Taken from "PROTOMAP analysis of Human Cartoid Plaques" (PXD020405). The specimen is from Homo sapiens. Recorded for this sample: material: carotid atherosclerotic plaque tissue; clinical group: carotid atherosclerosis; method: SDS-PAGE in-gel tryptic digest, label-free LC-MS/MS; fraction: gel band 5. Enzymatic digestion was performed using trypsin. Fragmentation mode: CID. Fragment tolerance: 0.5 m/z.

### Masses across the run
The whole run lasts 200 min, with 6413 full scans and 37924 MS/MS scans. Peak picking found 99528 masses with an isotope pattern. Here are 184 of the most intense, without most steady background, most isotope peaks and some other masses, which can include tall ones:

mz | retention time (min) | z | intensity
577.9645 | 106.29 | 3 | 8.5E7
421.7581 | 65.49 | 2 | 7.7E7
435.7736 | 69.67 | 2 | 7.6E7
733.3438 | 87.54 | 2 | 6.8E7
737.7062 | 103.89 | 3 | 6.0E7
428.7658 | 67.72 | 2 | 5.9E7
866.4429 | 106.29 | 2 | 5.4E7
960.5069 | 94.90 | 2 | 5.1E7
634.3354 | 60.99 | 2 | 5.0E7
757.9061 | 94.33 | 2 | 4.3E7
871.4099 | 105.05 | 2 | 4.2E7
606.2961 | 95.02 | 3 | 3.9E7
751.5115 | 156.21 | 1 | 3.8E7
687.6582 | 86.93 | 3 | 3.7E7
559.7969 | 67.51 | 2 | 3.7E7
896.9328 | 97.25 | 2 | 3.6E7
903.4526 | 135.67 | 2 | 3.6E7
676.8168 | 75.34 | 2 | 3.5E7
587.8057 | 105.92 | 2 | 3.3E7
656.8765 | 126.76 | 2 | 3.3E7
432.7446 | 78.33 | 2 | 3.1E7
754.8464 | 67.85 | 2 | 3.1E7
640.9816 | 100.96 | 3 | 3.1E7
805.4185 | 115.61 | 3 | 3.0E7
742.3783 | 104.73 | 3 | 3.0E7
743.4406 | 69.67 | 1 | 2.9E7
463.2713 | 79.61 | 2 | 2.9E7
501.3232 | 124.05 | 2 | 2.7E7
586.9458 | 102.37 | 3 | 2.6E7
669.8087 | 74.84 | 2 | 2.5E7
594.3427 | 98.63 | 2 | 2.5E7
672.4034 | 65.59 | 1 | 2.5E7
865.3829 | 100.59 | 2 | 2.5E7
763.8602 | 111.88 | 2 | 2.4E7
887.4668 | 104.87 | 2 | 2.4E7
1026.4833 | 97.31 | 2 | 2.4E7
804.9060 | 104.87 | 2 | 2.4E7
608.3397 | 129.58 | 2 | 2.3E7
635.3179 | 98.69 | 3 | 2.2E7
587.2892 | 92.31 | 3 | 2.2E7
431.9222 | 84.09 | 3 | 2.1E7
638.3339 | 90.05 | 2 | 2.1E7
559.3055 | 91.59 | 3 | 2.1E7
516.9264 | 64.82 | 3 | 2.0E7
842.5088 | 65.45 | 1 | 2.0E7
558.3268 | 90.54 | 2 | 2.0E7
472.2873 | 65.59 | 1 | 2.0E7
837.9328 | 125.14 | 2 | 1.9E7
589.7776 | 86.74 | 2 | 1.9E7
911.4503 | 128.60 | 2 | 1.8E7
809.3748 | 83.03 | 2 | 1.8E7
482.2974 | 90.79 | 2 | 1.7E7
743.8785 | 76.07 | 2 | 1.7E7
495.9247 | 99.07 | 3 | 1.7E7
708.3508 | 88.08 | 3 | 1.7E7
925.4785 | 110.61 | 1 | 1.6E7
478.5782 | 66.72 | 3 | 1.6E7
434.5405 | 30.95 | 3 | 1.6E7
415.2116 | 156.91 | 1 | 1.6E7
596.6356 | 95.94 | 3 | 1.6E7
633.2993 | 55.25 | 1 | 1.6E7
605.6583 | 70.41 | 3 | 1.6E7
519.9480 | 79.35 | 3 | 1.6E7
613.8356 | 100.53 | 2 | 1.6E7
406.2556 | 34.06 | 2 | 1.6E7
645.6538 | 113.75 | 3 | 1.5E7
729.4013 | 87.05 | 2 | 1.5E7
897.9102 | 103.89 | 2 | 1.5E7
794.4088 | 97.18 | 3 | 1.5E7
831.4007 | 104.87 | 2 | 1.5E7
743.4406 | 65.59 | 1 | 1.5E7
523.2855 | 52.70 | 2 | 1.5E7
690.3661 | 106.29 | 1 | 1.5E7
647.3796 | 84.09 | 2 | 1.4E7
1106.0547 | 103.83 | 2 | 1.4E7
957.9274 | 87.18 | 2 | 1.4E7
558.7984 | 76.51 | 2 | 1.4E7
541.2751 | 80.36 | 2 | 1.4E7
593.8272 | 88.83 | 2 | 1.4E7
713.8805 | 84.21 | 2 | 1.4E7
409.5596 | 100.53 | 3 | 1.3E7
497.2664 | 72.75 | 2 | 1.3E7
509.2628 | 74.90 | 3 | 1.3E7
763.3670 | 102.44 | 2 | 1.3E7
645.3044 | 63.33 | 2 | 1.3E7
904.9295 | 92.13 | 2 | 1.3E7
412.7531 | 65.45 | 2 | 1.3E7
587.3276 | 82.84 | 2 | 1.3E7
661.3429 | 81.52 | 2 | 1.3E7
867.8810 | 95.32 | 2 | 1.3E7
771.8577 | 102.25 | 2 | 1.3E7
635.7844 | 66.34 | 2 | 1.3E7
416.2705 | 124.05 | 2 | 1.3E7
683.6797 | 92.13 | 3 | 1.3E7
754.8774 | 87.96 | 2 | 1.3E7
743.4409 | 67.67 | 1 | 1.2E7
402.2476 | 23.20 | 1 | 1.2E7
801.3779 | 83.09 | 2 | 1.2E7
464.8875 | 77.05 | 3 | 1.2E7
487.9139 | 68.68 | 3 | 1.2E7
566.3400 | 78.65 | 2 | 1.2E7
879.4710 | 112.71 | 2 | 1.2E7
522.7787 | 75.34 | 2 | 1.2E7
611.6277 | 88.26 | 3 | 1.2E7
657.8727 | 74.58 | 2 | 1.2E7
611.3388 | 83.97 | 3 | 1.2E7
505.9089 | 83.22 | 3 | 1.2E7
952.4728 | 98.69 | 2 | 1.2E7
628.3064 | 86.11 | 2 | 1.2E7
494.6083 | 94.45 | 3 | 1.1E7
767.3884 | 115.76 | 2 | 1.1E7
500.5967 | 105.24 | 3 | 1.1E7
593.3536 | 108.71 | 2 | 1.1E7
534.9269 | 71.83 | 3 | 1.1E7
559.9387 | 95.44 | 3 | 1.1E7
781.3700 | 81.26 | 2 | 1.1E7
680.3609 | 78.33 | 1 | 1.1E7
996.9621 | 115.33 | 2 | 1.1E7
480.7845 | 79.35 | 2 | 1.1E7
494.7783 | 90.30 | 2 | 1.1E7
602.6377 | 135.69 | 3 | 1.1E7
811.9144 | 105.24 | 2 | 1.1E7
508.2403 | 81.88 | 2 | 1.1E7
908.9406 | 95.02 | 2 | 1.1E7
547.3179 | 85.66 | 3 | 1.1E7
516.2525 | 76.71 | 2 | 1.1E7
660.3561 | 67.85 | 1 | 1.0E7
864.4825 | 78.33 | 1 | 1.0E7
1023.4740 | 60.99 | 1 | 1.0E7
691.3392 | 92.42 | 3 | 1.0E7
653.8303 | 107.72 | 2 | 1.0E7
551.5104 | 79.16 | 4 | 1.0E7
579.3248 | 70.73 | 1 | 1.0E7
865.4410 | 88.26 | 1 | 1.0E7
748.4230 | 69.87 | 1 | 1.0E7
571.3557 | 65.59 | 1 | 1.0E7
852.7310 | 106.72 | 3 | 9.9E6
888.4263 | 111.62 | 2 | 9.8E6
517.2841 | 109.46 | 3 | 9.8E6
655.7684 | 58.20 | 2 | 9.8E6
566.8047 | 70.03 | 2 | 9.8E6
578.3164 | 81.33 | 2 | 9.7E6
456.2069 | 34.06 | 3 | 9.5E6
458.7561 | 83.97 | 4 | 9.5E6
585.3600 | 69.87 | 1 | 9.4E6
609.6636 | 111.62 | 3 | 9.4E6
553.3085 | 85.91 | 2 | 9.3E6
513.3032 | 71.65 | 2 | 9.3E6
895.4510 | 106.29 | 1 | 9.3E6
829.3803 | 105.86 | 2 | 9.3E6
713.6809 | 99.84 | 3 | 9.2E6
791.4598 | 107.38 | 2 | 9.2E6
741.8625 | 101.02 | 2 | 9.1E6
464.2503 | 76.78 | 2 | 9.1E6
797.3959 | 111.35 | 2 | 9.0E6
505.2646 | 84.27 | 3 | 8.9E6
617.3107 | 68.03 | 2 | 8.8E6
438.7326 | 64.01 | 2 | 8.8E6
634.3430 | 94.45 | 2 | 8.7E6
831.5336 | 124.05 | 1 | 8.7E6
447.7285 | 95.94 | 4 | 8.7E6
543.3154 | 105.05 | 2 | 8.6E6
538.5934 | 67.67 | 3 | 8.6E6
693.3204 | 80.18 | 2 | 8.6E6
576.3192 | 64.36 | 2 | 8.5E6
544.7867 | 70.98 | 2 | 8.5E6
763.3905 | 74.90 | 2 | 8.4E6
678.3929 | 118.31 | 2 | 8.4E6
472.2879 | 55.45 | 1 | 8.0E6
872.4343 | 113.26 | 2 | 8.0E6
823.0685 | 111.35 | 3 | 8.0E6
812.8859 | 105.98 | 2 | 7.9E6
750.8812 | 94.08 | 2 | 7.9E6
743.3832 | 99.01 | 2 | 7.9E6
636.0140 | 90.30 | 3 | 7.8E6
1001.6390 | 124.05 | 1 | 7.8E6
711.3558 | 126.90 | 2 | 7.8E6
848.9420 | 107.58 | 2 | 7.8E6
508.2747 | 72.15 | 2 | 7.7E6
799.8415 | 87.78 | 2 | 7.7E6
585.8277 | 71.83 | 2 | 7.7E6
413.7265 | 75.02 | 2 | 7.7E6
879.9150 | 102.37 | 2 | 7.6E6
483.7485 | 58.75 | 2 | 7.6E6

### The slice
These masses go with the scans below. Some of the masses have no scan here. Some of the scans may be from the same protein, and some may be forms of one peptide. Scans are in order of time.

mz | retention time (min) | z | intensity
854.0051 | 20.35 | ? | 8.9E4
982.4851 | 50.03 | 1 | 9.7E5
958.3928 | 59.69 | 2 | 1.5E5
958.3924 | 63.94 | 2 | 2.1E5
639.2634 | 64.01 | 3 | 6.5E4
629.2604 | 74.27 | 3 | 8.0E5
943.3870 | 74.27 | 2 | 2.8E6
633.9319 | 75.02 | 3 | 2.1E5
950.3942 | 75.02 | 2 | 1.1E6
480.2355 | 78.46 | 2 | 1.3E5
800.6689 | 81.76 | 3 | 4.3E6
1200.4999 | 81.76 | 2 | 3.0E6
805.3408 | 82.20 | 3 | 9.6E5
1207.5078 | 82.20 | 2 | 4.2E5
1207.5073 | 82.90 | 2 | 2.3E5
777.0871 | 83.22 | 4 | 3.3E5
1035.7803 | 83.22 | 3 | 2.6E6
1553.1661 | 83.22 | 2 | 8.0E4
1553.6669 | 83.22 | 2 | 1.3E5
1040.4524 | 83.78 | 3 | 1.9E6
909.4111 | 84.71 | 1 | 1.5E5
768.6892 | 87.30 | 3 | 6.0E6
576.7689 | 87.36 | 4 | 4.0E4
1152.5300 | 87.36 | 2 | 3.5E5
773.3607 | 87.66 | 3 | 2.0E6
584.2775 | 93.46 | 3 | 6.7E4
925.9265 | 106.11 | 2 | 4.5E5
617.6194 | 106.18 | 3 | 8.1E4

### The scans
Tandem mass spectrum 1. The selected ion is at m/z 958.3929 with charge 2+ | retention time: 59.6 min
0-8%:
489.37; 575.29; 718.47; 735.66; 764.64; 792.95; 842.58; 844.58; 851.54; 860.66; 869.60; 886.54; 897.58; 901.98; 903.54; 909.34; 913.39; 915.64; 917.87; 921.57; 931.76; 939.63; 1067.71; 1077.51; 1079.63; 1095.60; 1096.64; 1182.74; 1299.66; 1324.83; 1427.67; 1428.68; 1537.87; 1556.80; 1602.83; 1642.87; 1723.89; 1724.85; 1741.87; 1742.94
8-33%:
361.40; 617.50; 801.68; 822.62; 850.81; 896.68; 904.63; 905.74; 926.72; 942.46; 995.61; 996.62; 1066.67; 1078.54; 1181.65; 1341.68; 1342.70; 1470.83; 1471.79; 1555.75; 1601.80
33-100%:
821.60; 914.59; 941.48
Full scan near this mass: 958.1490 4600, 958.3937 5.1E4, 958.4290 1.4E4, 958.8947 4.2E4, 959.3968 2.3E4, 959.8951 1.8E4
Identified fragments: y3 (361.40) | y4 (489.37) | y5 (617.50) | y6 (764.64) | y7 (821.60) | y8 (995.61) | y9 (1066.67) | y10 (1181.65) | y11 (1341.68) | y12 (1470.83) | y13 (1601.80) | y13^2 (801.68) | b5 (575.29) | b8 (921.57) | b9 (1095.60) | b11 (1299.66) | b12 (1427.67) | b13 (1555.75) | b14 (1642.87) | b15 (1741.87) | b6-NH3 (718.47) | b8-H2O (903.54) | b8-NH3 (904.63) | b9-H2O (1077.51) | b9-NH3 (1078.54) | b13-H2O (1537.87) | b15-H2O (1723.89) | y7 iso1 (822.62) | b8-NH3 iso1 (905.74) | y8 iso1 (996.62) | y9 iso1 (1067.71) | b9-NH3 iso1 (1079.63) | b9 iso1 (1096.64) | y10 iso1 (1182.74) | y11 iso1 (1342.70) | b12 iso1 (1428.68) | y12 iso1 (1471.79) | b13 iso1 (1556.80) | y13 iso1 (1602.83) | b15 iso1 (1742.94)
Likeliest peptide: NTVMEC[Carbamidomethyl]DAC[Propionamide]GM[Oxidation]QQSVR [very likely]

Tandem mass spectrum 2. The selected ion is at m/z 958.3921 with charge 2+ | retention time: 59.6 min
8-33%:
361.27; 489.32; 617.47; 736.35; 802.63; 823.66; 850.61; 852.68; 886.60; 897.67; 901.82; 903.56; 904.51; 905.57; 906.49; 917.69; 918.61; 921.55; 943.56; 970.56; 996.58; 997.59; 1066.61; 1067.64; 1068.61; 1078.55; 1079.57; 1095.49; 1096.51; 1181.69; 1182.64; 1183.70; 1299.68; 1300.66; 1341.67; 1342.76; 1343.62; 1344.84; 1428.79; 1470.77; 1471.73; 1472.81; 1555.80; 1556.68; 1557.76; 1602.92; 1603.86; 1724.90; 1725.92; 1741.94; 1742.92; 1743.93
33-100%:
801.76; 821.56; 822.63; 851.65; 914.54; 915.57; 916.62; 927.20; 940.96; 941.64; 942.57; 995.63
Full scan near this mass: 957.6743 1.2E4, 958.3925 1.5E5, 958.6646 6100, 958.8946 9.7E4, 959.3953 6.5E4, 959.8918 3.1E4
Same precursor as scan 1 and at about the same time. The peaks in common include scan 1's y5, y7, y8, y9, y10, y11, y12 and y13^2.
Identified fragments: y3 (361.27) | y4 (489.32) | y5 (617.47) | y7 (821.56) | y8 (995.63) | y9 (1066.61) | y10 (1181.69) | y11 (1341.67) | y12 (1470.77) | y13^2 (801.76) | b8 (921.55) | b9 (1095.49) | b11 (1299.68) | b13 (1555.80) | b15 (1741.94) | b8-H2O (903.56) | b8-NH3 (904.51) | b9-NH3 (1078.55) | y7 iso1 (822.63) | y8 iso1 (996.58) | b9-NH3 iso1 (1079.57) | b11 iso1 (1300.66) | b13 iso1 (1556.68)
Likeliest peptide: NTVMEC[Carbamidomethyl]DAC[Propionamide]GM[Oxidation]QQSVR [very likely]

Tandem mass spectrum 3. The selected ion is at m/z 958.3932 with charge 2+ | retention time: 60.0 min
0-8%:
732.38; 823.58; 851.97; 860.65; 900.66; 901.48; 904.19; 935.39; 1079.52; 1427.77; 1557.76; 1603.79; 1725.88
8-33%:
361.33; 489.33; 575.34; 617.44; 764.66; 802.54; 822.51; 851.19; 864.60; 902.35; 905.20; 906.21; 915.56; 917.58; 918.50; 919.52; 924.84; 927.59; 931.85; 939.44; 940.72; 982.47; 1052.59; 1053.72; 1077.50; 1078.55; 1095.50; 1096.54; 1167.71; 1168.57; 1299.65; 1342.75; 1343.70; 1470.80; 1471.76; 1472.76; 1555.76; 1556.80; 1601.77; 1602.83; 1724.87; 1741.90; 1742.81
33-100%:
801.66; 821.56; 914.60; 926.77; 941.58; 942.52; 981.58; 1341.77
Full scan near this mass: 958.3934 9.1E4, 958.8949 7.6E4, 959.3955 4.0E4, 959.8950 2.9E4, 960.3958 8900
The same precursor as scan 1 and at about the same time. A modification may sit on another residue here, which would move the fragments between the two sites. Shared peaks include that scan's y4, y5, y6, y7, y11, y12, y13 and y13^2.
Identified fragments: y3 (361.33) | y4 (489.33) | y5 (617.44) | y6 (764.66) | y7 (821.56) | y8 (981.58) | y9 (1052.59) | y10 (1167.71) | y11 (1341.77) | y12 (1470.80) | y13 (1601.77) | y13^2 (801.66) | y14^2 (851.19) | b5 (575.34) | b7 (864.60) | b8 (935.39) | b9 (1095.50) | b11 (1299.65) | b12 (1427.77) | b13 (1555.76) | b15 (1741.90) | b6-NH3 (732.38) | b8-H2O (917.58) | b8-NH3 (918.50) | b9-H2O (1077.50) | b9-NH3 (1078.55) | b15-NH3 (1724.87) | y7 iso1 (822.51) | b8-NH3 iso1 (919.52) | y8 iso1 (982.47) | y9 iso1 (1053.72) | b9-NH3 iso1 (1079.52) | b9 iso1 (1096.54) | y10 iso1 (1168.57) | y11 iso1 (1342.75) | y12 iso1 (1471.76) | b13 iso1 (1556.80) | y13 iso1 (1602.83) | b15-NH3 iso1 (1725.88) | b15 iso1 (1742.81)
Likeliest peptide: NTVMEC[Propionamide]DAC[Carbamidomethyl]GM[Oxidation]QQSVR [very likely]

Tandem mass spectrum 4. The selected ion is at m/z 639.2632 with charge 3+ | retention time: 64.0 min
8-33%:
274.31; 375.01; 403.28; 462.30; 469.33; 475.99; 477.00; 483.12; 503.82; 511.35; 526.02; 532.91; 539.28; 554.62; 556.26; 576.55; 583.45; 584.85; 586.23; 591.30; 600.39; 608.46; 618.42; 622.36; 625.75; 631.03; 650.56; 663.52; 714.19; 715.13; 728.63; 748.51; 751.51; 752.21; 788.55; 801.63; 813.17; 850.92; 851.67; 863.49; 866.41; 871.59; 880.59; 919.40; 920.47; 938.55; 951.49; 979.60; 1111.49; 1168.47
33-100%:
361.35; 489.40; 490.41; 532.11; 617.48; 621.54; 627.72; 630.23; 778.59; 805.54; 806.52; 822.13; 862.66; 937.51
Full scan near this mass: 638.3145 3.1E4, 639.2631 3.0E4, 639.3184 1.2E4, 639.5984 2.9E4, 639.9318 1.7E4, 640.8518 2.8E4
Same neutral mass as scan 2, at another charge, but 4 min later. A modification may sit on another residue here, which would move the fragments between the two sites. The peaks in common include that scan's y3, y4, y5 and y13^2.
Identified fragments: y2 (274.31) | y3 (361.35) | y4 (489.40) | y5 (617.48) | y6 (748.51) | y6^2 (375.01) | y7 (805.54) | y7^2 (403.28) | y8 (979.60) | y8^2 (490.41) | y9^2 (526.02) | y10^2 (583.45) | y11^2 (663.52) | y13^2 (801.63) | y14^2 (850.92) | b4 (462.30) | b5 (591.30) | b6 (751.51) | b7 (866.41) | b8 (937.51) | b8^2 (469.33) | b9 (1111.49) | b9^2 (556.26) | b10 (1168.47) | b10^2 (584.85) | b11^2 (650.56) | b13^2 (778.59) | b14^2 (822.13) | b15^2 (871.59) | y5-NH3 (600.39) | b8-H2O (919.40) | b15-H2O^2 (862.66) | y5 iso1 (618.42) | y7 iso1 (806.52) | b8 iso1 (938.55)
Likeliest peptide: NTVM[Oxidation]EC[Carbamidomethyl]DAC[Propionamide]GMQQSVR [very likely]

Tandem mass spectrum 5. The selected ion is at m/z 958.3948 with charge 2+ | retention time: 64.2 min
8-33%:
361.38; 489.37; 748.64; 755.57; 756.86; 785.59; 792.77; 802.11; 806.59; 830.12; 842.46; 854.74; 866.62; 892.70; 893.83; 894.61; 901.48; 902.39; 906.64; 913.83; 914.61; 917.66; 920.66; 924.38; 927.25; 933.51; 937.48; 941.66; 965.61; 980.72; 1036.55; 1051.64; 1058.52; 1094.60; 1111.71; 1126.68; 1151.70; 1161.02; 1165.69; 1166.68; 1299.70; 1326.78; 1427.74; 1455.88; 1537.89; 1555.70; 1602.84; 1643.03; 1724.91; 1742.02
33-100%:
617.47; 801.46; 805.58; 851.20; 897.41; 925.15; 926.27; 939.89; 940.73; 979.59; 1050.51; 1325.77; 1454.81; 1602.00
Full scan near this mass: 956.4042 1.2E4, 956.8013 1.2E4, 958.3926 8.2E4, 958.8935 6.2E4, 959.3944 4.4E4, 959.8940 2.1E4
Same precursor as scan 3, but 4 min later. A modification may sit on another residue here, which would move the fragments between the two sites. Shared peaks include scan 3's b12, b13, y3, y4, y5, y13, y13^2 and y14^2.
Identified fragments: y3 (361.38) | y4 (489.37) | y5 (617.47) | y6 (748.64) | y7 (805.58) | y8 (979.59) | y9 (1050.51) | y10 (1165.69) | y11 (1325.77) | y12 (1454.81) | y13 (1602.00) | y13^2 (801.46) | y14^2 (851.20) | y15^2 (901.48) | b7 (866.62) | b8 (937.48) | b9 (1111.71) | b11 (1299.70) | b12 (1427.74) | b13 (1555.70) | y15-H2O^2 (892.70) | b9-NH3 (1094.60) | b15-NH3 (1724.91) | y7 iso1 (806.59) | y8 iso1 (980.72) | y9 iso1 (1051.64) | y10 iso1 (1166.68) | y11 iso1 (1326.78) | y12 iso1 (1455.88) | y13 iso1 (1602.84)
Likeliest peptide: NTVM[Oxidation]EC[Carbamidomethyl]DAC[Propionamide]GMQQSVR [very likely]

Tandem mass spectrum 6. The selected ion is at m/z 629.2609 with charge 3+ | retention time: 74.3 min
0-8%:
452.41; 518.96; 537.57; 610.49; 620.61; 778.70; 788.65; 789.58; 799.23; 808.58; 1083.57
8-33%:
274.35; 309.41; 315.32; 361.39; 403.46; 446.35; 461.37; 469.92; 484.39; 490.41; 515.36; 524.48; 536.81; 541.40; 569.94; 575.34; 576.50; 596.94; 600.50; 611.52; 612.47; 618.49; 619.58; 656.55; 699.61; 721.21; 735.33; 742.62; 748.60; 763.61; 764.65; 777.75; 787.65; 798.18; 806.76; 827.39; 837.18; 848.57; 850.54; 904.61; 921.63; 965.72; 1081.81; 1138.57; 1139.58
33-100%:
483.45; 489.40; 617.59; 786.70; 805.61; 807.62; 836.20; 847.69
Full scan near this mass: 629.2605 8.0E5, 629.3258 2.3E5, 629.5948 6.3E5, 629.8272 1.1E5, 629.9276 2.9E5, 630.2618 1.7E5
Compared with scan 4, the neutral mass is about 30.01 Da lighter. The peaks in common include that scan's y2, y3, y4, y5, y6, y7 and y7^2. Shifted by that mass, divided by the ion's charge: that scan's b9^2 to 541.40, b10 to 1138.57, b10^2 to 569.94, b13^2 to 763.61, y13^2 to 786.70.
Identified fragments: y2 (274.35) | y3 (361.39) | y4 (489.40) | y5 (617.59) | y5^2 (309.41) | y6 (748.60) | y7 (805.61) | y7^2 (403.46) | y8 (965.72) | y8^2 (483.45) | y9^2 (518.96) | y10^2 (576.50) | y11^2 (656.55) | y12^2 (721.21) | y13^2 (786.70) | y14^2 (836.20) | b3 (315.32) | b4 (446.35) | b5 (575.34) | b6 (735.33) | b7 (850.54) | b8 (921.63) | b8^2 (461.37) | b9^2 (541.40) | b10 (1138.57) | b10^2 (569.94) | b12^2 (699.61) | b13^2 (763.61) | b8-H2O^2 (452.41) | b14-H2O^2 (798.18) | b15-H2O^2 (847.69) | y4 iso1 (490.41) | y5 iso1 (618.49) | b10 iso1 (1139.58)
Likeliest peptide: NTVMEC[Carbamidomethyl]DAC[Carbamidomethyl]GMQQSVR [near certain]

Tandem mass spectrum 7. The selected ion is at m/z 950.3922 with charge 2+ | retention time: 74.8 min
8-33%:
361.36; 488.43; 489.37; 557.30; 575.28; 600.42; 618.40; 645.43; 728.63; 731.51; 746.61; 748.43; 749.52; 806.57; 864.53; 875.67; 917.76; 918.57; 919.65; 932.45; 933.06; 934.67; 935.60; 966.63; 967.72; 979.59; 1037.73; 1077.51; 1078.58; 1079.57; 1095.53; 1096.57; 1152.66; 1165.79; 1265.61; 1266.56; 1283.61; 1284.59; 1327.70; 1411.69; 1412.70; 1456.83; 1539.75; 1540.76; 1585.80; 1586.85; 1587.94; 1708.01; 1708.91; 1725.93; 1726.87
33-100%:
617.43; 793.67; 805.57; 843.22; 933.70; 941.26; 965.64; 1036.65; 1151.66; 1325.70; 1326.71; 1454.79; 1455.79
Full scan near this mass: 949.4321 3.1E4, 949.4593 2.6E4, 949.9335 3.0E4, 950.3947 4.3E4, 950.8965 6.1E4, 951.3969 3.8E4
Compared with scan 6, the neutral mass is about 14.01 Da heavier. The peaks in common include that scan's b5, y3, y4, y5, y6, y7 and y8. Shifted by that mass, divided by the ion's charge: scan 6's b7 to 864.53, y13^2 to 793.67, y14^2 to 843.22.
Identified fragments: y3 (361.36) | y4 (489.37) | y5 (617.43) | y6 (748.43) | y7 (805.57) | y8 (965.64) | y9 (1036.65) | y10 (1151.66) | y11 (1325.70) | y12 (1454.79) | y13 (1585.80) | y13^2 (793.67) | y14^2 (843.22) | b5 (575.28) | b7 (864.53) | b9 (1095.53) | b11 (1283.61) | b12 (1411.69) | b13 (1539.75) | b15 (1725.93) | y5-NH3 (600.42) | b8-NH3 (918.57) | b9-H2O (1077.51) | b9-NH3 (1078.58) | b11-H2O (1265.61) | y6-NH3 or b6-H2O (731.51) | prec-H2O^2 (941.26) | y5 iso1 (618.40) | y7 iso1 (806.57) | b8-NH3 iso1 (919.65) | y8 iso1 (966.63) | y9 iso1 (1037.73) | b9-NH3 iso1 (1079.57) | b9 iso1 (1096.57) | b11 iso1 (1284.59) | y11 iso1 (1326.71) | b12 iso1 (1412.70) | y12 iso1 (1455.79) | b13 iso1 (1540.76) | y13 iso1 (1586.85) | b15 iso1 (1726.87)
Likeliest peptide: NTVMEC[Propionamide]DAC[Carbamidomethyl]GMQQSVR [very likely]

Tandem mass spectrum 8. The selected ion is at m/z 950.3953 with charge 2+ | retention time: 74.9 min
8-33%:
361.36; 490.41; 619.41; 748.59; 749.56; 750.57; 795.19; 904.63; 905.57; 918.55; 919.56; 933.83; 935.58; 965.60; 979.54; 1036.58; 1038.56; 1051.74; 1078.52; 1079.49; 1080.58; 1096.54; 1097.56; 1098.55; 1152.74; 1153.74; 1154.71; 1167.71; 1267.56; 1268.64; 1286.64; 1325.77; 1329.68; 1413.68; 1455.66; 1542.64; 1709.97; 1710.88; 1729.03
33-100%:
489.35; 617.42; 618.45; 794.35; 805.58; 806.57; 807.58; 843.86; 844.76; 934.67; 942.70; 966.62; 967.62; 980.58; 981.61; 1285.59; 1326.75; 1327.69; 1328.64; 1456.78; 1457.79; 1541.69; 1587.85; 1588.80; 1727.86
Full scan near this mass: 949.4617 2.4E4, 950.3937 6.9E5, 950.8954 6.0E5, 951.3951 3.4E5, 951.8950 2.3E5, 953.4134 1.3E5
The same precursor as scan 7 and at about the same time. Recurring here: that scan's y3, y4, y5, y6, y7, y8, y9 and y11.
Identified fragments: y3 (361.36) | y4 (489.35) | y5 (617.42) | y6 (748.59) | y7 (805.58) | y8 (965.60) | y9 (1036.58) | y11 (1325.77) | b6 (749.56) | b9-NH3 (1078.52) | y4 iso1 (490.41)
Likeliest peptide: NTVMEC[Propionamide]DAC[Carbamidomethyl]GMQQSVR [likely]

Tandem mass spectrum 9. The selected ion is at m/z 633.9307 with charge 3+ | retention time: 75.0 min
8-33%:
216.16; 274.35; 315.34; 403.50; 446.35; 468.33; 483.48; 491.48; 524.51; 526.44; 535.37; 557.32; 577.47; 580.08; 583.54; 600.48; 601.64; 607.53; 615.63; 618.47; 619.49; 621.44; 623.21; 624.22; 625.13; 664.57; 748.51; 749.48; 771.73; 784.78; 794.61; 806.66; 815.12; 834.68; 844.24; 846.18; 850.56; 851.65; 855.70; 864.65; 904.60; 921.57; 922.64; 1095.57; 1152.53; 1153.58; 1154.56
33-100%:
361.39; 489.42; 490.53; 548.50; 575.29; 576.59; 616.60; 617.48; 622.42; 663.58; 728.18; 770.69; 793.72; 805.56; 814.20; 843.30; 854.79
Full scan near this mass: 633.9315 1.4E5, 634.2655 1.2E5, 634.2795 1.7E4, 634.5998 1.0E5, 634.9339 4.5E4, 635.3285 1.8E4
The same neutral mass as scan 7, at another charge and at about the same time. Shared peaks include that scan's b9, y3, y4, y5, y6, y7, y13^2 and y14^2.
Identified fragments: y2 (274.35) | y3 (361.39) | y4 (489.42) | y5 (617.48) | y6 (748.51) | y7 (805.56) | y7^2 (403.50) | y8^2 (483.48) | y10^2 (576.59) | y11^2 (663.58) | y12^2 (728.18) | y13^2 (793.72) | y14^2 (843.30) | b2 (216.16) | b3 (315.34) | b4 (446.35) | b5 (575.29) | b6 (749.48) | b8^2 (468.33) | b9 (1095.57) | b9^2 (548.50) | b10 (1152.53) | b13^2 (770.69) | b14^2 (814.20) | y5-NH3 (600.48) | b5-H2O (557.32) | y5 iso1 (618.47) | y7 iso1 (806.66) | b10 iso1 (1153.58)
Likeliest peptide: NTVMEC[Propionamide]DAC[Carbamidomethyl]GMQQSVR [very likely]

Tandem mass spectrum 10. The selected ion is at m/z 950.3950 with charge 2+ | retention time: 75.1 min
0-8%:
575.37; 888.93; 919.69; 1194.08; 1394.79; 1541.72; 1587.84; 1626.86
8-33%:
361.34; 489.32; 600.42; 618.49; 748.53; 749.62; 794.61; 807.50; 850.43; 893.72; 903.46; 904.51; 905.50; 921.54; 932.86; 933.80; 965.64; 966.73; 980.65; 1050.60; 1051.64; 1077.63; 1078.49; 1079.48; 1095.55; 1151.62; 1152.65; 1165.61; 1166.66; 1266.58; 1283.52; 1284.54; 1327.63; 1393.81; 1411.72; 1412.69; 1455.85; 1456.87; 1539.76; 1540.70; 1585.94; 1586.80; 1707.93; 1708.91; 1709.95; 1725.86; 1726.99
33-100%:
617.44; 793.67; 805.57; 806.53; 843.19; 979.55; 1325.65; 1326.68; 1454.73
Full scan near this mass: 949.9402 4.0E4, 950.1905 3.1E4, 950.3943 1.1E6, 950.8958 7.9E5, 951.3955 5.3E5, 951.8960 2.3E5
Same neutral mass as scan 9, in a different charge state and at about the same time. A modification may sit on another residue here, which would move the fragments between the two sites. Shared peaks include scan 9's b10, y3, y4, y5, y6, y7, y13^2 and y14^2.
Identified fragments: y3 (361.34) | y4 (489.32) | y5 (617.44) | y6 (748.53) | y7 (805.57) | y8 (979.55) | y9 (1050.60) | y10 (1165.61) | y11 (1325.65) | y12 (1454.73) | y13^2 (793.67) | y14^2 (843.19) | y15^2 (893.72) | b5 (575.37) | b7 (850.43) | b8 (921.54) | b9 (1095.55) | b10 (1152.65) | b11 (1283.52) | b12 (1411.72) | b13 (1539.76) | b14 (1626.86) | b15 (1725.86) | y5-NH3 (600.42) | b8-H2O (903.46) | b8-NH3 (904.51) | b9-NH3 (1078.49) | b11-NH3 (1266.58) | y5 iso1 (618.49) | y6 iso1 (749.62) | y7 iso1 (806.53) | b8-NH3 iso1 (905.50) | y8 iso1 (980.65) | y9 iso1 (1051.64) | b9-NH3 iso1 (1079.48) | y10 iso1 (1166.66) | b11 iso1 (1284.54) | y11 iso1 (1326.68) | b12 iso1 (1412.69) | y12 iso1 (1455.85) | b13 iso1 (1540.70) | b15 iso1 (1726.99)
Likeliest peptide: NTVMEC[Carbamidomethyl]DAC[Propionamide]GMQQSVR [very likely]

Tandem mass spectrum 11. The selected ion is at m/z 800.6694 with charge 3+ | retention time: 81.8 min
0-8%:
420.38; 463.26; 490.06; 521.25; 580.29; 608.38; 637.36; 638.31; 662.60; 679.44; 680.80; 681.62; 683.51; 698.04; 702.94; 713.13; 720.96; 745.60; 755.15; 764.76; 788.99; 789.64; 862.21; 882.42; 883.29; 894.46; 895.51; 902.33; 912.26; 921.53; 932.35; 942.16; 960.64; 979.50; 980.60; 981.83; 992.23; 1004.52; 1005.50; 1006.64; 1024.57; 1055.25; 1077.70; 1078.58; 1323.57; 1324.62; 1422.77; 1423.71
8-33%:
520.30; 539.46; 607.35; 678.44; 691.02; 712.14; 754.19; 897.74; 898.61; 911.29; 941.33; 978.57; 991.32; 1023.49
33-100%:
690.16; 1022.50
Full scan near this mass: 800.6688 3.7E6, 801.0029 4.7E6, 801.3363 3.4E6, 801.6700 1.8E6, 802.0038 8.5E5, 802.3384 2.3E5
Identified fragments: y3 (463.26) | y4 (520.30) | y5 (607.35) | y6 (678.44) | y8 (921.53) | y9 (978.57) | y10 (1077.70) | y10^2 (539.46) | y13^2 (690.16) | y14^2 (754.19) | y16^2 (882.42) | y17^2 (911.29) | y18^2 (991.32) | y19^2 (1055.25) | b4 (420.38) | b5 (580.29) | b6 (637.36) | b8 (894.46) | b9 (1022.50) | b12 (1323.57) | b13 (1422.77) | b13^2 (712.14) | b17^2 (897.74) | b18^2 (941.33) | b9-H2O (1004.52) | b9-NH3 (1005.50) | b13-H2O^2 (702.94) | y4 iso1 (521.25) | y5 iso1 (608.38) | b6 iso1 (638.31) | y6 iso1 (679.44) | y9 iso1 (979.50) | b9-NH3 iso1 (1006.64) | b9 iso1 (1023.49) | y10 iso1 (1078.58) | b13 iso1 (1423.71)
Likeliest peptide: GSFQC[Carbamidomethyl]GPC[Carbamidomethyl]QPGFVGDQASGC[Carbamidomethyl]QR [near certain]

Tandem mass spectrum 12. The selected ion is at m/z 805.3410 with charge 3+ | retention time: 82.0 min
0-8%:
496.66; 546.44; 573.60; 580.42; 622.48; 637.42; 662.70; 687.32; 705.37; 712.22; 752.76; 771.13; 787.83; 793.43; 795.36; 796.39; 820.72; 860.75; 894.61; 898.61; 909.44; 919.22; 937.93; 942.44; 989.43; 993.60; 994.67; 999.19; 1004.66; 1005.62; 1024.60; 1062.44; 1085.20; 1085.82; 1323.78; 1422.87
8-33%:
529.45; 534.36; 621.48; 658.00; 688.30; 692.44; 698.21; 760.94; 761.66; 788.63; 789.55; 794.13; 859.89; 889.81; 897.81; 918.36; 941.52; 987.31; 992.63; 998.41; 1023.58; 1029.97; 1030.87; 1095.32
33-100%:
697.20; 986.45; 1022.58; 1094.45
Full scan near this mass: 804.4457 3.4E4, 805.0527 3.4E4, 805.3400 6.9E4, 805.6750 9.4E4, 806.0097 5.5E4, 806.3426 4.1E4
Compared with scan 11, this peptide measures about 14.01 Da heavier. Shared peaks include that scan's b5, b6, b8, b9, b12, b13 and b17^2. Shifted by that mass, divided by the ion's charge: that scan's y4 to 534.36, y5 to 621.48, y6 to 692.44, y9 to 992.63, y10^2 to 546.44.
Identified fragments: y4 (534.36) | y5 (621.48) | y6 (692.44) | y9 (992.63) | y10^2 (546.44) | y13^2 (697.20) | y14^2 (760.94) | y16^2 (889.81) | y17^2 (918.36) | y18^2 (998.41) | b5 (580.42) | b6 (637.42) | b8 (894.61) | b9 (1022.58) | b12 (1323.78) | b13 (1422.87) | b17^2 (897.81) | b9-NH3 (1005.62) | y5 iso1 (622.48) | y9 iso1 (993.60) | b9 iso1 (1023.58)
Likeliest peptide: GSFQC[Carbamidomethyl]GPC[Carbamidomethyl]QPGFVGDQASGC[Propionamide]QR [likely]

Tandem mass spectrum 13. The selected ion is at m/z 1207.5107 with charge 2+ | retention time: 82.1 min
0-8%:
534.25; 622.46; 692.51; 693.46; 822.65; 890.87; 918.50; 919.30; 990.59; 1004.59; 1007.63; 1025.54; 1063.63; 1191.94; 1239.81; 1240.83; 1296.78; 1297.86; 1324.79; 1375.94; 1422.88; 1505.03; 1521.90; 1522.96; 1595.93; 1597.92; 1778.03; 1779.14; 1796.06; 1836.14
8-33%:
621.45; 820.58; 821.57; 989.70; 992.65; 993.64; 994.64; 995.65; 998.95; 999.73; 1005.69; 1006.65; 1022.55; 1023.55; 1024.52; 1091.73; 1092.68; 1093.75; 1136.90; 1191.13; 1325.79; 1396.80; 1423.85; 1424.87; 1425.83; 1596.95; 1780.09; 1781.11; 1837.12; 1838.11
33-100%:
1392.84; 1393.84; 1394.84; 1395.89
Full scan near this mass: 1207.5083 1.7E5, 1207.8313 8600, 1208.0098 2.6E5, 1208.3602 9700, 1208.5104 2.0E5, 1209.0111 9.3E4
Identified fragments: y5 (621.45) | y6 (692.51) | y7 (820.58) | y9 (992.65) | y10 (1091.73) | y13 (1392.84) | y16 (1778.03) | b9 (1022.55) | b13 (1422.88) | b9-H2O (1004.59) | y16 iso1 (1779.14)
Likeliest peptide: GSFQC[Carbamidomethyl]GPC[Carbamidomethyl]QPGFVGDQASGC[Carbamidomethyl]QR[Methyl] [long shot]

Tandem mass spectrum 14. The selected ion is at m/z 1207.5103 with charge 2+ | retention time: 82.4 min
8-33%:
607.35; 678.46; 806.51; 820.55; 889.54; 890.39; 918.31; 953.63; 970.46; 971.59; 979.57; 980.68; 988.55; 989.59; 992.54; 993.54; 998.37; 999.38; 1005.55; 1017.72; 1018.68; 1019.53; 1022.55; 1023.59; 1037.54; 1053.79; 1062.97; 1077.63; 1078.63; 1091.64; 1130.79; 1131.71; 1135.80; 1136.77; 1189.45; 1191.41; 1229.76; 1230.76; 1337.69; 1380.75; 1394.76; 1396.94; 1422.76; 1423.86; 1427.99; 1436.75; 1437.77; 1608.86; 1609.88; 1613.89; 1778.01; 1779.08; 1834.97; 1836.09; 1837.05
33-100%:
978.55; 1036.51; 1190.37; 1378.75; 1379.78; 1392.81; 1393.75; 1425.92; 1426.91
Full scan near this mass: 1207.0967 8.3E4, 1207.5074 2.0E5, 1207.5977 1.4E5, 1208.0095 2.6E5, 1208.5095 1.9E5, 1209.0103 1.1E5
Against scan 11, this peptide measures about 14.02 Da heavier. The peaks in common include scan 11's y5, y6, y9 and y10. Shifted by that mass, divided by the ion's charge: scan 11's b9 to 1036.51, b12 to 1337.69, b13 to 1436.75, y16^2 to 889.54, y17^2 to 918.31.
Identified fragments: y5 (607.35) | y6 (678.46) | y7 (806.51) | y9 (978.55) | y10 (1077.63) | y13 (1378.75) | y16 (1778.01) | y16^2 (889.54) | y17 (1834.97) | y17^2 (918.31) | y20^2 (1135.80) | b9 (1036.51) | b12 (1337.69) | b13 (1436.75) | b15 (1608.86) | b8-H2O (890.39) | y9 iso1 (979.57) | b9 iso1 (1037.54) | y10 iso1 (1078.63) | y13 iso1 (1379.78) | b13 iso1 (1437.77) | b15 iso1 (1609.88) | y16 iso1 (1779.08) | y17 iso1 (1836.09)
Likeliest peptide: GSFQC[Carbamidomethyl]GPC[Propionamide]QPGFVGDQASGC[Carbamidomethyl]QR [likely]

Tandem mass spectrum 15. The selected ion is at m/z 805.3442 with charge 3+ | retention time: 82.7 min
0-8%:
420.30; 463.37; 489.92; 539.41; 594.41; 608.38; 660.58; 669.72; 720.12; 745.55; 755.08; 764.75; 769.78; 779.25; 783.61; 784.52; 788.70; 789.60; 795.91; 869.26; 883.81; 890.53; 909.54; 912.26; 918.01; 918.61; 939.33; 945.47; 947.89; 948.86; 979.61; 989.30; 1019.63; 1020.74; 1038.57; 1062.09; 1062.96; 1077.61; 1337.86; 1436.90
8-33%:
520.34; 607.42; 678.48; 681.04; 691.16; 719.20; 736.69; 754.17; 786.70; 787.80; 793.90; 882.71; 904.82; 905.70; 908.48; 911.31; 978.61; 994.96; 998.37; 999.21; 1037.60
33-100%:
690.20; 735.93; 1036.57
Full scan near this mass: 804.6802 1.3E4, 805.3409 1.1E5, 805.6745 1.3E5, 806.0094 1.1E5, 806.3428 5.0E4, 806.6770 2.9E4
Relative to scan 11, the neutral mass is about 14.02 Da heavier. Recurring here: scan 11's y6, y9, y10, y10^2, y13^2, y14^2, y16^2 and y17^2. Shifted by that mass, divided by the ion's charge: scan 11's b5 to 594.41, b8 to 908.48, b9 to 1036.57, b13 to 1436.90, b13^2 to 719.20.
Identified fragments: y3 (463.37) | y4 (520.34) | y5 (607.42) | y6 (678.48) | y9 (978.61) | y9^2 (489.92) | y10 (1077.61) | y10^2 (539.41) | y13^2 (690.20) | y14^2 (754.17) | y16^2 (882.71) | y17^2 (911.31) | y18^2 (998.37) | y19^2 (1062.09) | b4 (420.30) | b5 (594.41) | b8 (908.48) | b9 (1036.57) | b13 (1436.90) | b13^2 (719.20) | b17^2 (904.82) | y13-H2O^2 (681.04) | b8-H2O (890.53) | y5 iso1 (608.38) | b8 iso1 (909.54) | y9 iso1 (979.61) | b9 iso1 (1037.60)
Likeliest peptide: GSFQC[Propionamide]GPC[Carbamidomethyl]QPGFVGDQASGC[Carbamidomethyl]QR [very likely]

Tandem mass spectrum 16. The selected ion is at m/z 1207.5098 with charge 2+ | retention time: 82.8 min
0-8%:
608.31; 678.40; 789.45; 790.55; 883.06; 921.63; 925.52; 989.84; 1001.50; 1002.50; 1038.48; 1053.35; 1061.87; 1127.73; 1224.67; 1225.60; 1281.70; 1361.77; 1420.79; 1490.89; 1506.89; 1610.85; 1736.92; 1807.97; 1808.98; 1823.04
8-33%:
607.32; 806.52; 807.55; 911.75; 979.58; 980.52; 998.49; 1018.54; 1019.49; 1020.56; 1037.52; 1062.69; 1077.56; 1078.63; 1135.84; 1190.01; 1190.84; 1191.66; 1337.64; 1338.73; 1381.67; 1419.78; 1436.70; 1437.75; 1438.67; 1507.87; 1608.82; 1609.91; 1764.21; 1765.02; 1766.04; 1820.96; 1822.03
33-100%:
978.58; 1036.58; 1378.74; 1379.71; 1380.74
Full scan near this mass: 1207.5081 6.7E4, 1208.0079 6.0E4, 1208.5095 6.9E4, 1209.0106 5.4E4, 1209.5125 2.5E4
The same neutral mass as scan 15, at another charge and at about the same time. The peaks in common include scan 15's b9, b13, y5, y6, y9 and y10.
Identified fragments: y5 (607.32) | y6 (678.40) | y7 (806.52) | y8 (921.63) | y9 (978.58) | y10 (1077.56) | y11 (1224.67) | y12 (1281.70) | y13 (1378.74) | y14 (1506.89) | y17 (1820.96) | y20^2 (1135.84) | b9 (1036.58) | b12 (1337.64) | b13 (1436.70) | b15 (1608.82) | b16 (1736.92) | b17 (1807.97) | y7-NH3 (789.45) | y13-NH3 (1361.77) | b9-H2O (1018.54) | b9-NH3 (1019.49) | b13-NH3 (1419.78) | y5 iso1 (608.31) | y7 iso1 (807.55) | y9 iso1 (979.58) | b9-NH3 iso1 (1020.56) | b9 iso1 (1037.52) | y10 iso1 (1078.63) | y11 iso1 (1225.60) | b13-NH3 iso1 (1420.79) | y17 iso1 (1822.03)
Likeliest peptide: GSFQC[Propionamide]GPC[Carbamidomethyl]QPGFVGDQASGC[Carbamidomethyl]QR [likely]

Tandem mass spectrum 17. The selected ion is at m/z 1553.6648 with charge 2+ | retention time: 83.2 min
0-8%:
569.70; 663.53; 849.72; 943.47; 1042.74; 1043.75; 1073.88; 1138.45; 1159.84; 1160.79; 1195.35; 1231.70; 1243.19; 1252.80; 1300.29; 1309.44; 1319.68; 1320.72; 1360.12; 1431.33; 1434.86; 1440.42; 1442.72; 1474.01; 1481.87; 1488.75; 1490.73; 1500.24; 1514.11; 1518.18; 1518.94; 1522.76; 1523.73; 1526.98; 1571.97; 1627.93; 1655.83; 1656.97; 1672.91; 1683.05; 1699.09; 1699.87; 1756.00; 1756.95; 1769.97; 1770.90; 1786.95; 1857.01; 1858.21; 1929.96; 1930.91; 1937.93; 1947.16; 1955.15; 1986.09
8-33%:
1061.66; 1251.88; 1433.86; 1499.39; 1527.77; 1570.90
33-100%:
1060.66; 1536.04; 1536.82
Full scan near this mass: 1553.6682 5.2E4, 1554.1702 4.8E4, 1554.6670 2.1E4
Identified fragments: y5 (663.53) | y7 (849.72) | y9 (1060.66) | y10 (1159.84) | y11 (1319.68) | y24^2 (1440.42) | b13 (1536.04) | b14 (1672.91) | y9-H2O (1042.74) | y9-NH3 (1043.75) | y24-H2O^2 (1431.33) | b8-NH3 (943.47) | b10-H2O (1231.70) | b14-NH3 (1655.83) | b15-H2O (1769.97) | b16-H2O (1929.96) | y9 iso1 (1061.66) | y10 iso1 (1160.79) | y11 iso1 (1320.72) | b14-NH3 iso1 (1656.97)
Likeliest peptide: QVC[Carbamidomethyl]TDINEC[Carbamidomethyl]ETGQHN[Deamidated]C[Carbamidomethyl]VPNSVC[Carbamidomethyl]INTR [toss-up] / QVC[Carbamidomethyl]TDINEC[Carbamidomethyl]ETGQ[Deamidated]HNC[Carbamidomethyl]VPNSVC[Carbamidomethyl]INTR [long shot] / QVC[Carbamidomethyl]TDINEC[Carbamidomethyl]ETGQHNC[Carbamidomethyl]VPN[Deamidated]SVC[Carbamidomethyl]INTR [long shot] / QVC[Carbamidomethyl]TDIN[Deamidated]EC[Carbamidomethyl]ETGQHNC[Carbamidomethyl]VPNSVC[Carbamidomethyl]INTR [long shot]

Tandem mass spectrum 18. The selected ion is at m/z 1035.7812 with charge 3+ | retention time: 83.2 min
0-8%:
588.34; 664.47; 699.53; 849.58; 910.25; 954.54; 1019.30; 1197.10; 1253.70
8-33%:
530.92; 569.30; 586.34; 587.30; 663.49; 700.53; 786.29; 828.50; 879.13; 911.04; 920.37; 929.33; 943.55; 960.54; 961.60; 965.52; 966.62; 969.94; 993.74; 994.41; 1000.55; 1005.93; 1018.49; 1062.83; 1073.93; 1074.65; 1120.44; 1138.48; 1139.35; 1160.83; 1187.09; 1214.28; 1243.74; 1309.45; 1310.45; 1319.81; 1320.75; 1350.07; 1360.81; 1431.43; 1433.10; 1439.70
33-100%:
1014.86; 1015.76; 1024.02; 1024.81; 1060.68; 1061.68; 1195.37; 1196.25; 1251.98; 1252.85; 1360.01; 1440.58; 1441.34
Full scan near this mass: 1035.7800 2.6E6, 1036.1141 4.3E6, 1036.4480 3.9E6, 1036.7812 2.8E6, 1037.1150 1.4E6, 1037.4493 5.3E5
Identified fragments: y5 (663.49) | y7 (849.58) | y9 (1060.68) | y9^2 (530.92) | y11 (1319.81) | y13^2 (786.29) | y16^2 (929.33) | y17^2 (993.74) | y18^2 (1073.93) | y19^2 (1138.48) | y20^2 (1195.37) | y21^2 (1251.98) | y22^2 (1309.45) | y23^2 (1360.01) | y24^2 (1439.70) | b8 (960.54) | b6-H2O (699.53) | b8-NH3 (943.55) | b5-H2O or y15^3 (586.34) | y5 iso1 (664.47) | b8 iso1 (961.60) | y9 iso1 (1061.68)
Likeliest peptide: QVC[Carbamidomethyl]TDINEC[Carbamidomethyl]ETGQHNC[Carbamidomethyl]VPNSVC[Carbamidomethyl]INTR [near certain]

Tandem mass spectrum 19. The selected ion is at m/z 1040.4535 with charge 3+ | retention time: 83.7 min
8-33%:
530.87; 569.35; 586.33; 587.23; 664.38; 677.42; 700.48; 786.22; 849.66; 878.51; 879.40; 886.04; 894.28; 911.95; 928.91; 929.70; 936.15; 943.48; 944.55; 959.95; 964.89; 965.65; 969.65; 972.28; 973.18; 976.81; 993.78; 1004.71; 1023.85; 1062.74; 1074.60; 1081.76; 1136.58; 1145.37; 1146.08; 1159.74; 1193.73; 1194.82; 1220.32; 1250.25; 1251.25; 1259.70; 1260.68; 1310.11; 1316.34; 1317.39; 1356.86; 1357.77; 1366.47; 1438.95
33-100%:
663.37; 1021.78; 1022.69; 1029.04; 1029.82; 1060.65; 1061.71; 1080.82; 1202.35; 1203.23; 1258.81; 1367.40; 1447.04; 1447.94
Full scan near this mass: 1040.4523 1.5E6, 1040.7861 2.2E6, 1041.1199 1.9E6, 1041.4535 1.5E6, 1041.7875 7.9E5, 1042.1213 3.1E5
Against scan 18, the neutral mass is about 14.02 Da heavier. Shared peaks include scan 18's y5, y9, y9^2, y13^2 and y16^2. Moved by the same mass, divided by the ion's charge: scan 18's y18^2 to 1080.82, y19^2 to 1145.37, y20^2 to 1202.35, y21^2 to 1258.81, y22^2 to 1316.34.
Identified fragments: y5 (663.37) | y9 (1060.65) | y9^2 (530.87) | y10 (1159.74) | y13^2 (786.22) | y15^2 (878.51) | y16^2 (928.91) | y18^2 (1080.82) | y19^2 (1145.37) | y20^2 (1202.35) | y21^2 (1258.81) | y22^2 (1316.34) | y23^2 (1366.47) | y24^2 (1447.04) | y24^3 (964.89) | b8-NH3 (943.48) | b5-H2O or y15^3 (586.33) | y7 or y14^2 (849.66) | y5 iso1 (664.38) | y9 iso1 (1061.71)
Likeliest peptide: QVC[Carbamidomethyl]TDINEC[Carbamidomethyl]E[Methyl]TGQHNC[Carbamidomethyl]VPNSVC[Carbamidomethyl]INTR [likely] / QVC[Carbamidomethyl]TDINE[Methyl]C[Carbamidomethyl]ETGQHNC[Carbamidomethyl]VPNSVC[Carbamidomethyl]INTR [long shot]
Too few site-determining ions to place the modification firmly.

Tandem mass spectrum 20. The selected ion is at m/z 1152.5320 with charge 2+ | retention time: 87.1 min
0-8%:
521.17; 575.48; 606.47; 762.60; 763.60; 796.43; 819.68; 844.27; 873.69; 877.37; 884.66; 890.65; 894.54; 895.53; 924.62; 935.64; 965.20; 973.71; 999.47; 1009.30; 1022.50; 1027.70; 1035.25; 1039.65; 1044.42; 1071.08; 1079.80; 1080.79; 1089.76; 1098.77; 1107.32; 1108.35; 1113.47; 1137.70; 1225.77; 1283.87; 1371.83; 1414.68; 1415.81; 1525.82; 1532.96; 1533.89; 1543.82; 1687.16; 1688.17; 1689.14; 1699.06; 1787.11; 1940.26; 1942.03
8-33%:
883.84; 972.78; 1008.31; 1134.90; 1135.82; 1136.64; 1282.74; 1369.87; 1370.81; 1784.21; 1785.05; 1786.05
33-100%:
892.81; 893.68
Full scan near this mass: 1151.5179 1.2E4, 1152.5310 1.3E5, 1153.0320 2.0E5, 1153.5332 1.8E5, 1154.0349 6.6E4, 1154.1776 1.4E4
Identified fragments: y6 (606.47) | y8 (762.60) | y9 (890.65) | y10 (1027.70) | y12 (1225.77) | y13 (1282.74) | y14 (1369.87) | y15 (1532.96) | y17 (1687.16) | y17^2 (844.27) | y18 (1784.21) | y18^2 (892.81) | y19^2 (972.78) | y20^2 (1008.31) | b4 (521.17) | b8 (935.64) | b9 (1022.50) | b13 (1414.68) | b16 (1699.06) | y9-NH3 (873.69) | y18-H2O^2 (883.84) | b14-NH3 (1525.82) | y8 iso1 (763.60) | y13 iso1 (1283.87) | y14 iso1 (1370.81) | y15 iso1 (1533.89) | y17 iso1 (1688.17)
Likeliest peptide: C[Carbamidomethyl]EAC[Carbamidomethyl]PPGYSGPTHQGVGLAFAK [near certain]

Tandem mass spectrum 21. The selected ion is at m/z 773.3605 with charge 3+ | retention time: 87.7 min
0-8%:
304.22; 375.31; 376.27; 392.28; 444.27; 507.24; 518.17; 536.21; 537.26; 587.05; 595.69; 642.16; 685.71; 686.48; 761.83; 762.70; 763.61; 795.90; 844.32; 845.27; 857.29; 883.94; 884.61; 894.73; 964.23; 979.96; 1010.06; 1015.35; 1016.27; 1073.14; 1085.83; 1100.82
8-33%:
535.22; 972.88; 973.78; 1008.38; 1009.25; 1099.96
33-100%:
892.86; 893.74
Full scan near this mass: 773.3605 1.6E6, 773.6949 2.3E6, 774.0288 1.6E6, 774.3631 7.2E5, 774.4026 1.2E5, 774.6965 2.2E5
Identified fragments: y13^2 (642.16) | y14^2 (685.71) | y17^2 (844.32) | y18^2 (892.86) | y19^2 (972.88) | y20^2 (1008.38) | b2 (304.22) | b3 (375.31) | b4 (535.22) | a4 (507.24) | b3 iso1 (376.27) | b4 iso1 (536.21)
Likeliest peptide: C[Carbamidomethyl]E[Methyl]AC[Carbamidomethyl]PPGYSGPTHQGVGLAFAK [toss-up]

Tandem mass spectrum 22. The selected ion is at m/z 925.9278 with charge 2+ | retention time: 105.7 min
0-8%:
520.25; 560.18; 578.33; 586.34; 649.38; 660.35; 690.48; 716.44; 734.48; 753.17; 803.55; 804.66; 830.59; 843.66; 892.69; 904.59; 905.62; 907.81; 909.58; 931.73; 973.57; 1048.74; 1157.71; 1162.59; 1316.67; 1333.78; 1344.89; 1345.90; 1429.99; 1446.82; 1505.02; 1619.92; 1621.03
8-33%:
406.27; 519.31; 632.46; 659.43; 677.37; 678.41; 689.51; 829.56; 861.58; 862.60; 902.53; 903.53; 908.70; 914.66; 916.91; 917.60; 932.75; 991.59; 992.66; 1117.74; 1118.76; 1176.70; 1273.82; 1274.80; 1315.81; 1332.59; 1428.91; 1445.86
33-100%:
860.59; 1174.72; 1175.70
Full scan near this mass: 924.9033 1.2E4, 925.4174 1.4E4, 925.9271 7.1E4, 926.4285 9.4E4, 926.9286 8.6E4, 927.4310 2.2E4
Identified fragments: y3 (406.27) | y4 (519.31) | y5 (632.46) | y6 (689.51) | y7 (803.55) | y8 (860.59) | y9 (931.73) | y10 (1117.74) | y11 (1174.72) | y12 (1273.82) | y13 (1344.89) | y14^2 (753.17) | b5 (578.33) | b6 (677.37) | b7 (734.48) | b9 (991.59) | b11 (1162.59) | b13 (1332.59) | b14 (1445.86) | b15 (1619.92) | y8-NH3 (843.66) | y9-NH3 (914.66) | y11-NH3 (1157.71) | b5-H2O (560.18) | b6-H2O (659.43) | b7-H2O (716.44) | b8-H2O (902.53) | b9-H2O (973.57) | a6 (649.38) | prec-H2O^2 (916.91) | y4 iso1 (520.25) | b6 iso1 (678.41) | y6 iso1 (690.48) | y8 iso1 (861.58) | b8-H2O iso1 (903.53) | b9 iso1 (992.66) | y10 iso1 (1118.76) | y11 iso1 (1175.70) | y12 iso1 (1274.80) | b13 iso1 (1333.78) | y13 iso1 (1345.90) | b14 iso1 (1446.82) | b15 iso1 (1621.03)
Likeliest peptide: SC[Carbamidomethyl]VC[Carbamidomethyl]AVGWAGNGILC[Propionamide]GR [very likely]

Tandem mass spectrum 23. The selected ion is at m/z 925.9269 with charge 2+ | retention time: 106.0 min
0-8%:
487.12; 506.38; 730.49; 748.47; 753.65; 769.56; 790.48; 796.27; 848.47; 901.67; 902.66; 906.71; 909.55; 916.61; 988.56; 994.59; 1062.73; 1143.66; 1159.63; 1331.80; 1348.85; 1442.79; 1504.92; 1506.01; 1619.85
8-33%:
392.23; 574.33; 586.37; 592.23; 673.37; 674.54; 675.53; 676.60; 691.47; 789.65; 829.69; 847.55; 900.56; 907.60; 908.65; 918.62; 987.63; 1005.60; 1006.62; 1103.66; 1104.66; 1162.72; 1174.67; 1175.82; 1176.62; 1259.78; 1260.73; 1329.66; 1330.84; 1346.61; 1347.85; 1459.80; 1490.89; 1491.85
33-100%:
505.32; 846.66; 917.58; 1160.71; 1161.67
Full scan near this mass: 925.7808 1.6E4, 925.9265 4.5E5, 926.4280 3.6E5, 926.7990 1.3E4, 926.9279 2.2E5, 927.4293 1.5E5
Identified fragments: y3 (392.23) | y4 (505.32) | y6 (675.53) | y7 (789.65) | y8 (846.66) | y9 (917.58) | y10 (1103.66) | y11 (1160.71) | y12 (1259.78) | y13 (1330.84) | y14 (1490.89) | b5 (592.23) | b6 (691.47) | b7 (748.47) | b9 (1005.60) | b10 (1062.73) | b13 (1346.61) | b14 (1459.80) | b15 (1619.85) | y9-NH3 (900.56) | y11-NH3 (1143.66) | b5-H2O (574.33) | b6-H2O (673.37) | b7-H2O (730.49) | b8-H2O (916.61) | b9-H2O (987.63) | b11-NH3 (1159.63) | b13-NH3 (1329.66) | b14-NH3 (1442.79) | y4 iso1 (506.38) | y6 iso1 (676.60) | y7 iso1 (790.48) | y8 iso1 (847.55) | y9-NH3 iso1 (901.67) | y9 iso1 (918.62) | b9 iso1 (1006.62) | y10 iso1 (1104.66) | y11 iso1 (1161.67) | y12 iso1 (1260.73) | y13 iso1 (1331.80) | y14 iso1 (1491.85)
Likeliest peptide: SC[Propionamide]VC[Carbamidomethyl]AVGWAGNGILC[Carbamidomethyl]GR [likely]

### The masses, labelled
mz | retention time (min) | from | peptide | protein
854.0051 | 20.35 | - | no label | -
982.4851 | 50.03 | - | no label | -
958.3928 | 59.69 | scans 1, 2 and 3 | NTVMEC[Carbamidomethyl]DAC[Propionamide]GM[Oxidation]QQSVR | COMP
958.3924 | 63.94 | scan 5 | NTVM[Oxidation]EC[Carbamidomethyl]DAC[Propionamide]GMQQSVR | COMP
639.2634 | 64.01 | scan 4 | NTVM[Oxidation]EC[Carbamidomethyl]DAC[Propionamide]GMQQSVR | COMP
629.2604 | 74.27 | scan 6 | NTVMEC[Carbamidomethyl]DAC[Carbamidomethyl]GMQQSVR | COMP
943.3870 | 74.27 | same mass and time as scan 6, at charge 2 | NTVMEC[Carbamidomethyl]DAC[Carbamidomethyl]GMQQSVR | COMP
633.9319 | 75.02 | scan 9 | NTVMEC[Propionamide]DAC[Carbamidomethyl]GMQQSVR | COMP
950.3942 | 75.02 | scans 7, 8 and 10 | NTVMEC[Carbamidomethyl]DAC[Propionamide]GMQQSVR | COMP
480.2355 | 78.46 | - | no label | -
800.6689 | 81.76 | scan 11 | GSFQC[Carbamidomethyl]GPC[Carbamidomethyl]QPGFVGDQASGC[Carbamidomethyl]QR | COMP
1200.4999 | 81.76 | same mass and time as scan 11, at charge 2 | GSFQC[Carbamidomethyl]GPC[Carbamidomethyl]QPGFVGDQASGC[Carbamidomethyl]QR | COMP
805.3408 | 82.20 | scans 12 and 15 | GSFQC[Propionamide]GPC[Carbamidomethyl]QPGFVGDQASGC[Carbamidomethyl]QR | COMP
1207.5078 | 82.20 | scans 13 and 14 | GSFQC[Carbamidomethyl]GPC[Propionamide]QPGFVGDQASGC[Carbamidomethyl]QR (uncertain) | COMP, if the peptide is right
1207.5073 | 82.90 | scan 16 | GSFQC[Propionamide]GPC[Carbamidomethyl]QPGFVGDQASGC[Carbamidomethyl]QR (uncertain) | COMP, if the peptide is right
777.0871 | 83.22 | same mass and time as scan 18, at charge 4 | QVC[Carbamidomethyl]TDINEC[Carbamidomethyl]ETGQHNC[Carbamidomethyl]VPNSVC[Carbamidomethyl]INTR | COMP
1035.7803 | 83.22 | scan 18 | QVC[Carbamidomethyl]TDINEC[Carbamidomethyl]ETGQHNC[Carbamidomethyl]VPNSVC[Carbamidomethyl]INTR | COMP
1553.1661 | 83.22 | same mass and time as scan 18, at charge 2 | QVC[Carbamidomethyl]TDINEC[Carbamidomethyl]ETGQHNC[Carbamidomethyl]VPNSVC[Carbamidomethyl]INTR | COMP
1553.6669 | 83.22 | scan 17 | QVC[Carbamidomethyl]TDINEC[Carbamidomethyl]ETGQHN[Deamidated]C[Carbamidomethyl]VPNSVC[Carbamidomethyl]INTR (uncertain) | COMP
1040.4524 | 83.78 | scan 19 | QVC[Carbamidomethyl]TDINEC[Carbamidomethyl]E[Methyl]TGQHNC[Carbamidomethyl]VPNSVC[Carbamidomethyl]INTR (site uncertain) | COMP
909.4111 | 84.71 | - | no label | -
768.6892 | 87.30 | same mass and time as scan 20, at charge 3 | C[Carbamidomethyl]EAC[Carbamidomethyl]PPGYSGPTHQGVGLAFAK | COMP
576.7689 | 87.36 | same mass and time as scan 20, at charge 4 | C[Carbamidomethyl]EAC[Carbamidomethyl]PPGYSGPTHQGVGLAFAK | COMP
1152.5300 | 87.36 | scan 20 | C[Carbamidomethyl]EAC[Carbamidomethyl]PPGYSGPTHQGVGLAFAK | COMP
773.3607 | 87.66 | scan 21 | C[Carbamidomethyl]E[Methyl]AC[Carbamidomethyl]PPGYSGPTHQGVGLAFAK (only a guess) | COMP, if the peptide is right
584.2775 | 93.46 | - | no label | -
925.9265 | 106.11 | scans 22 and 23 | SC[Carbamidomethyl]VC[Carbamidomethyl]AVGWAGNGILC[Propionamide]GR | COMP
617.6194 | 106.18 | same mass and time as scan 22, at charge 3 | SC[Carbamidomethyl]VC[Carbamidomethyl]AVGWAGNGILC[Propionamide]GR | COMP

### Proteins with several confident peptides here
- Scans 1, 2, 3, 4, 5, 6, 7, 9, 10, 11, 15, 17, 18, 19, 20 and 22: 5 peptides of Cartilage oligomeric matrix protein (COMP, P49747). These scans cover residues 64-79, 151-172, 176-223 and 252-268 of its 757 residues. Scans 8, 12, 13, 14, 16, 21 and 23 may belong here too.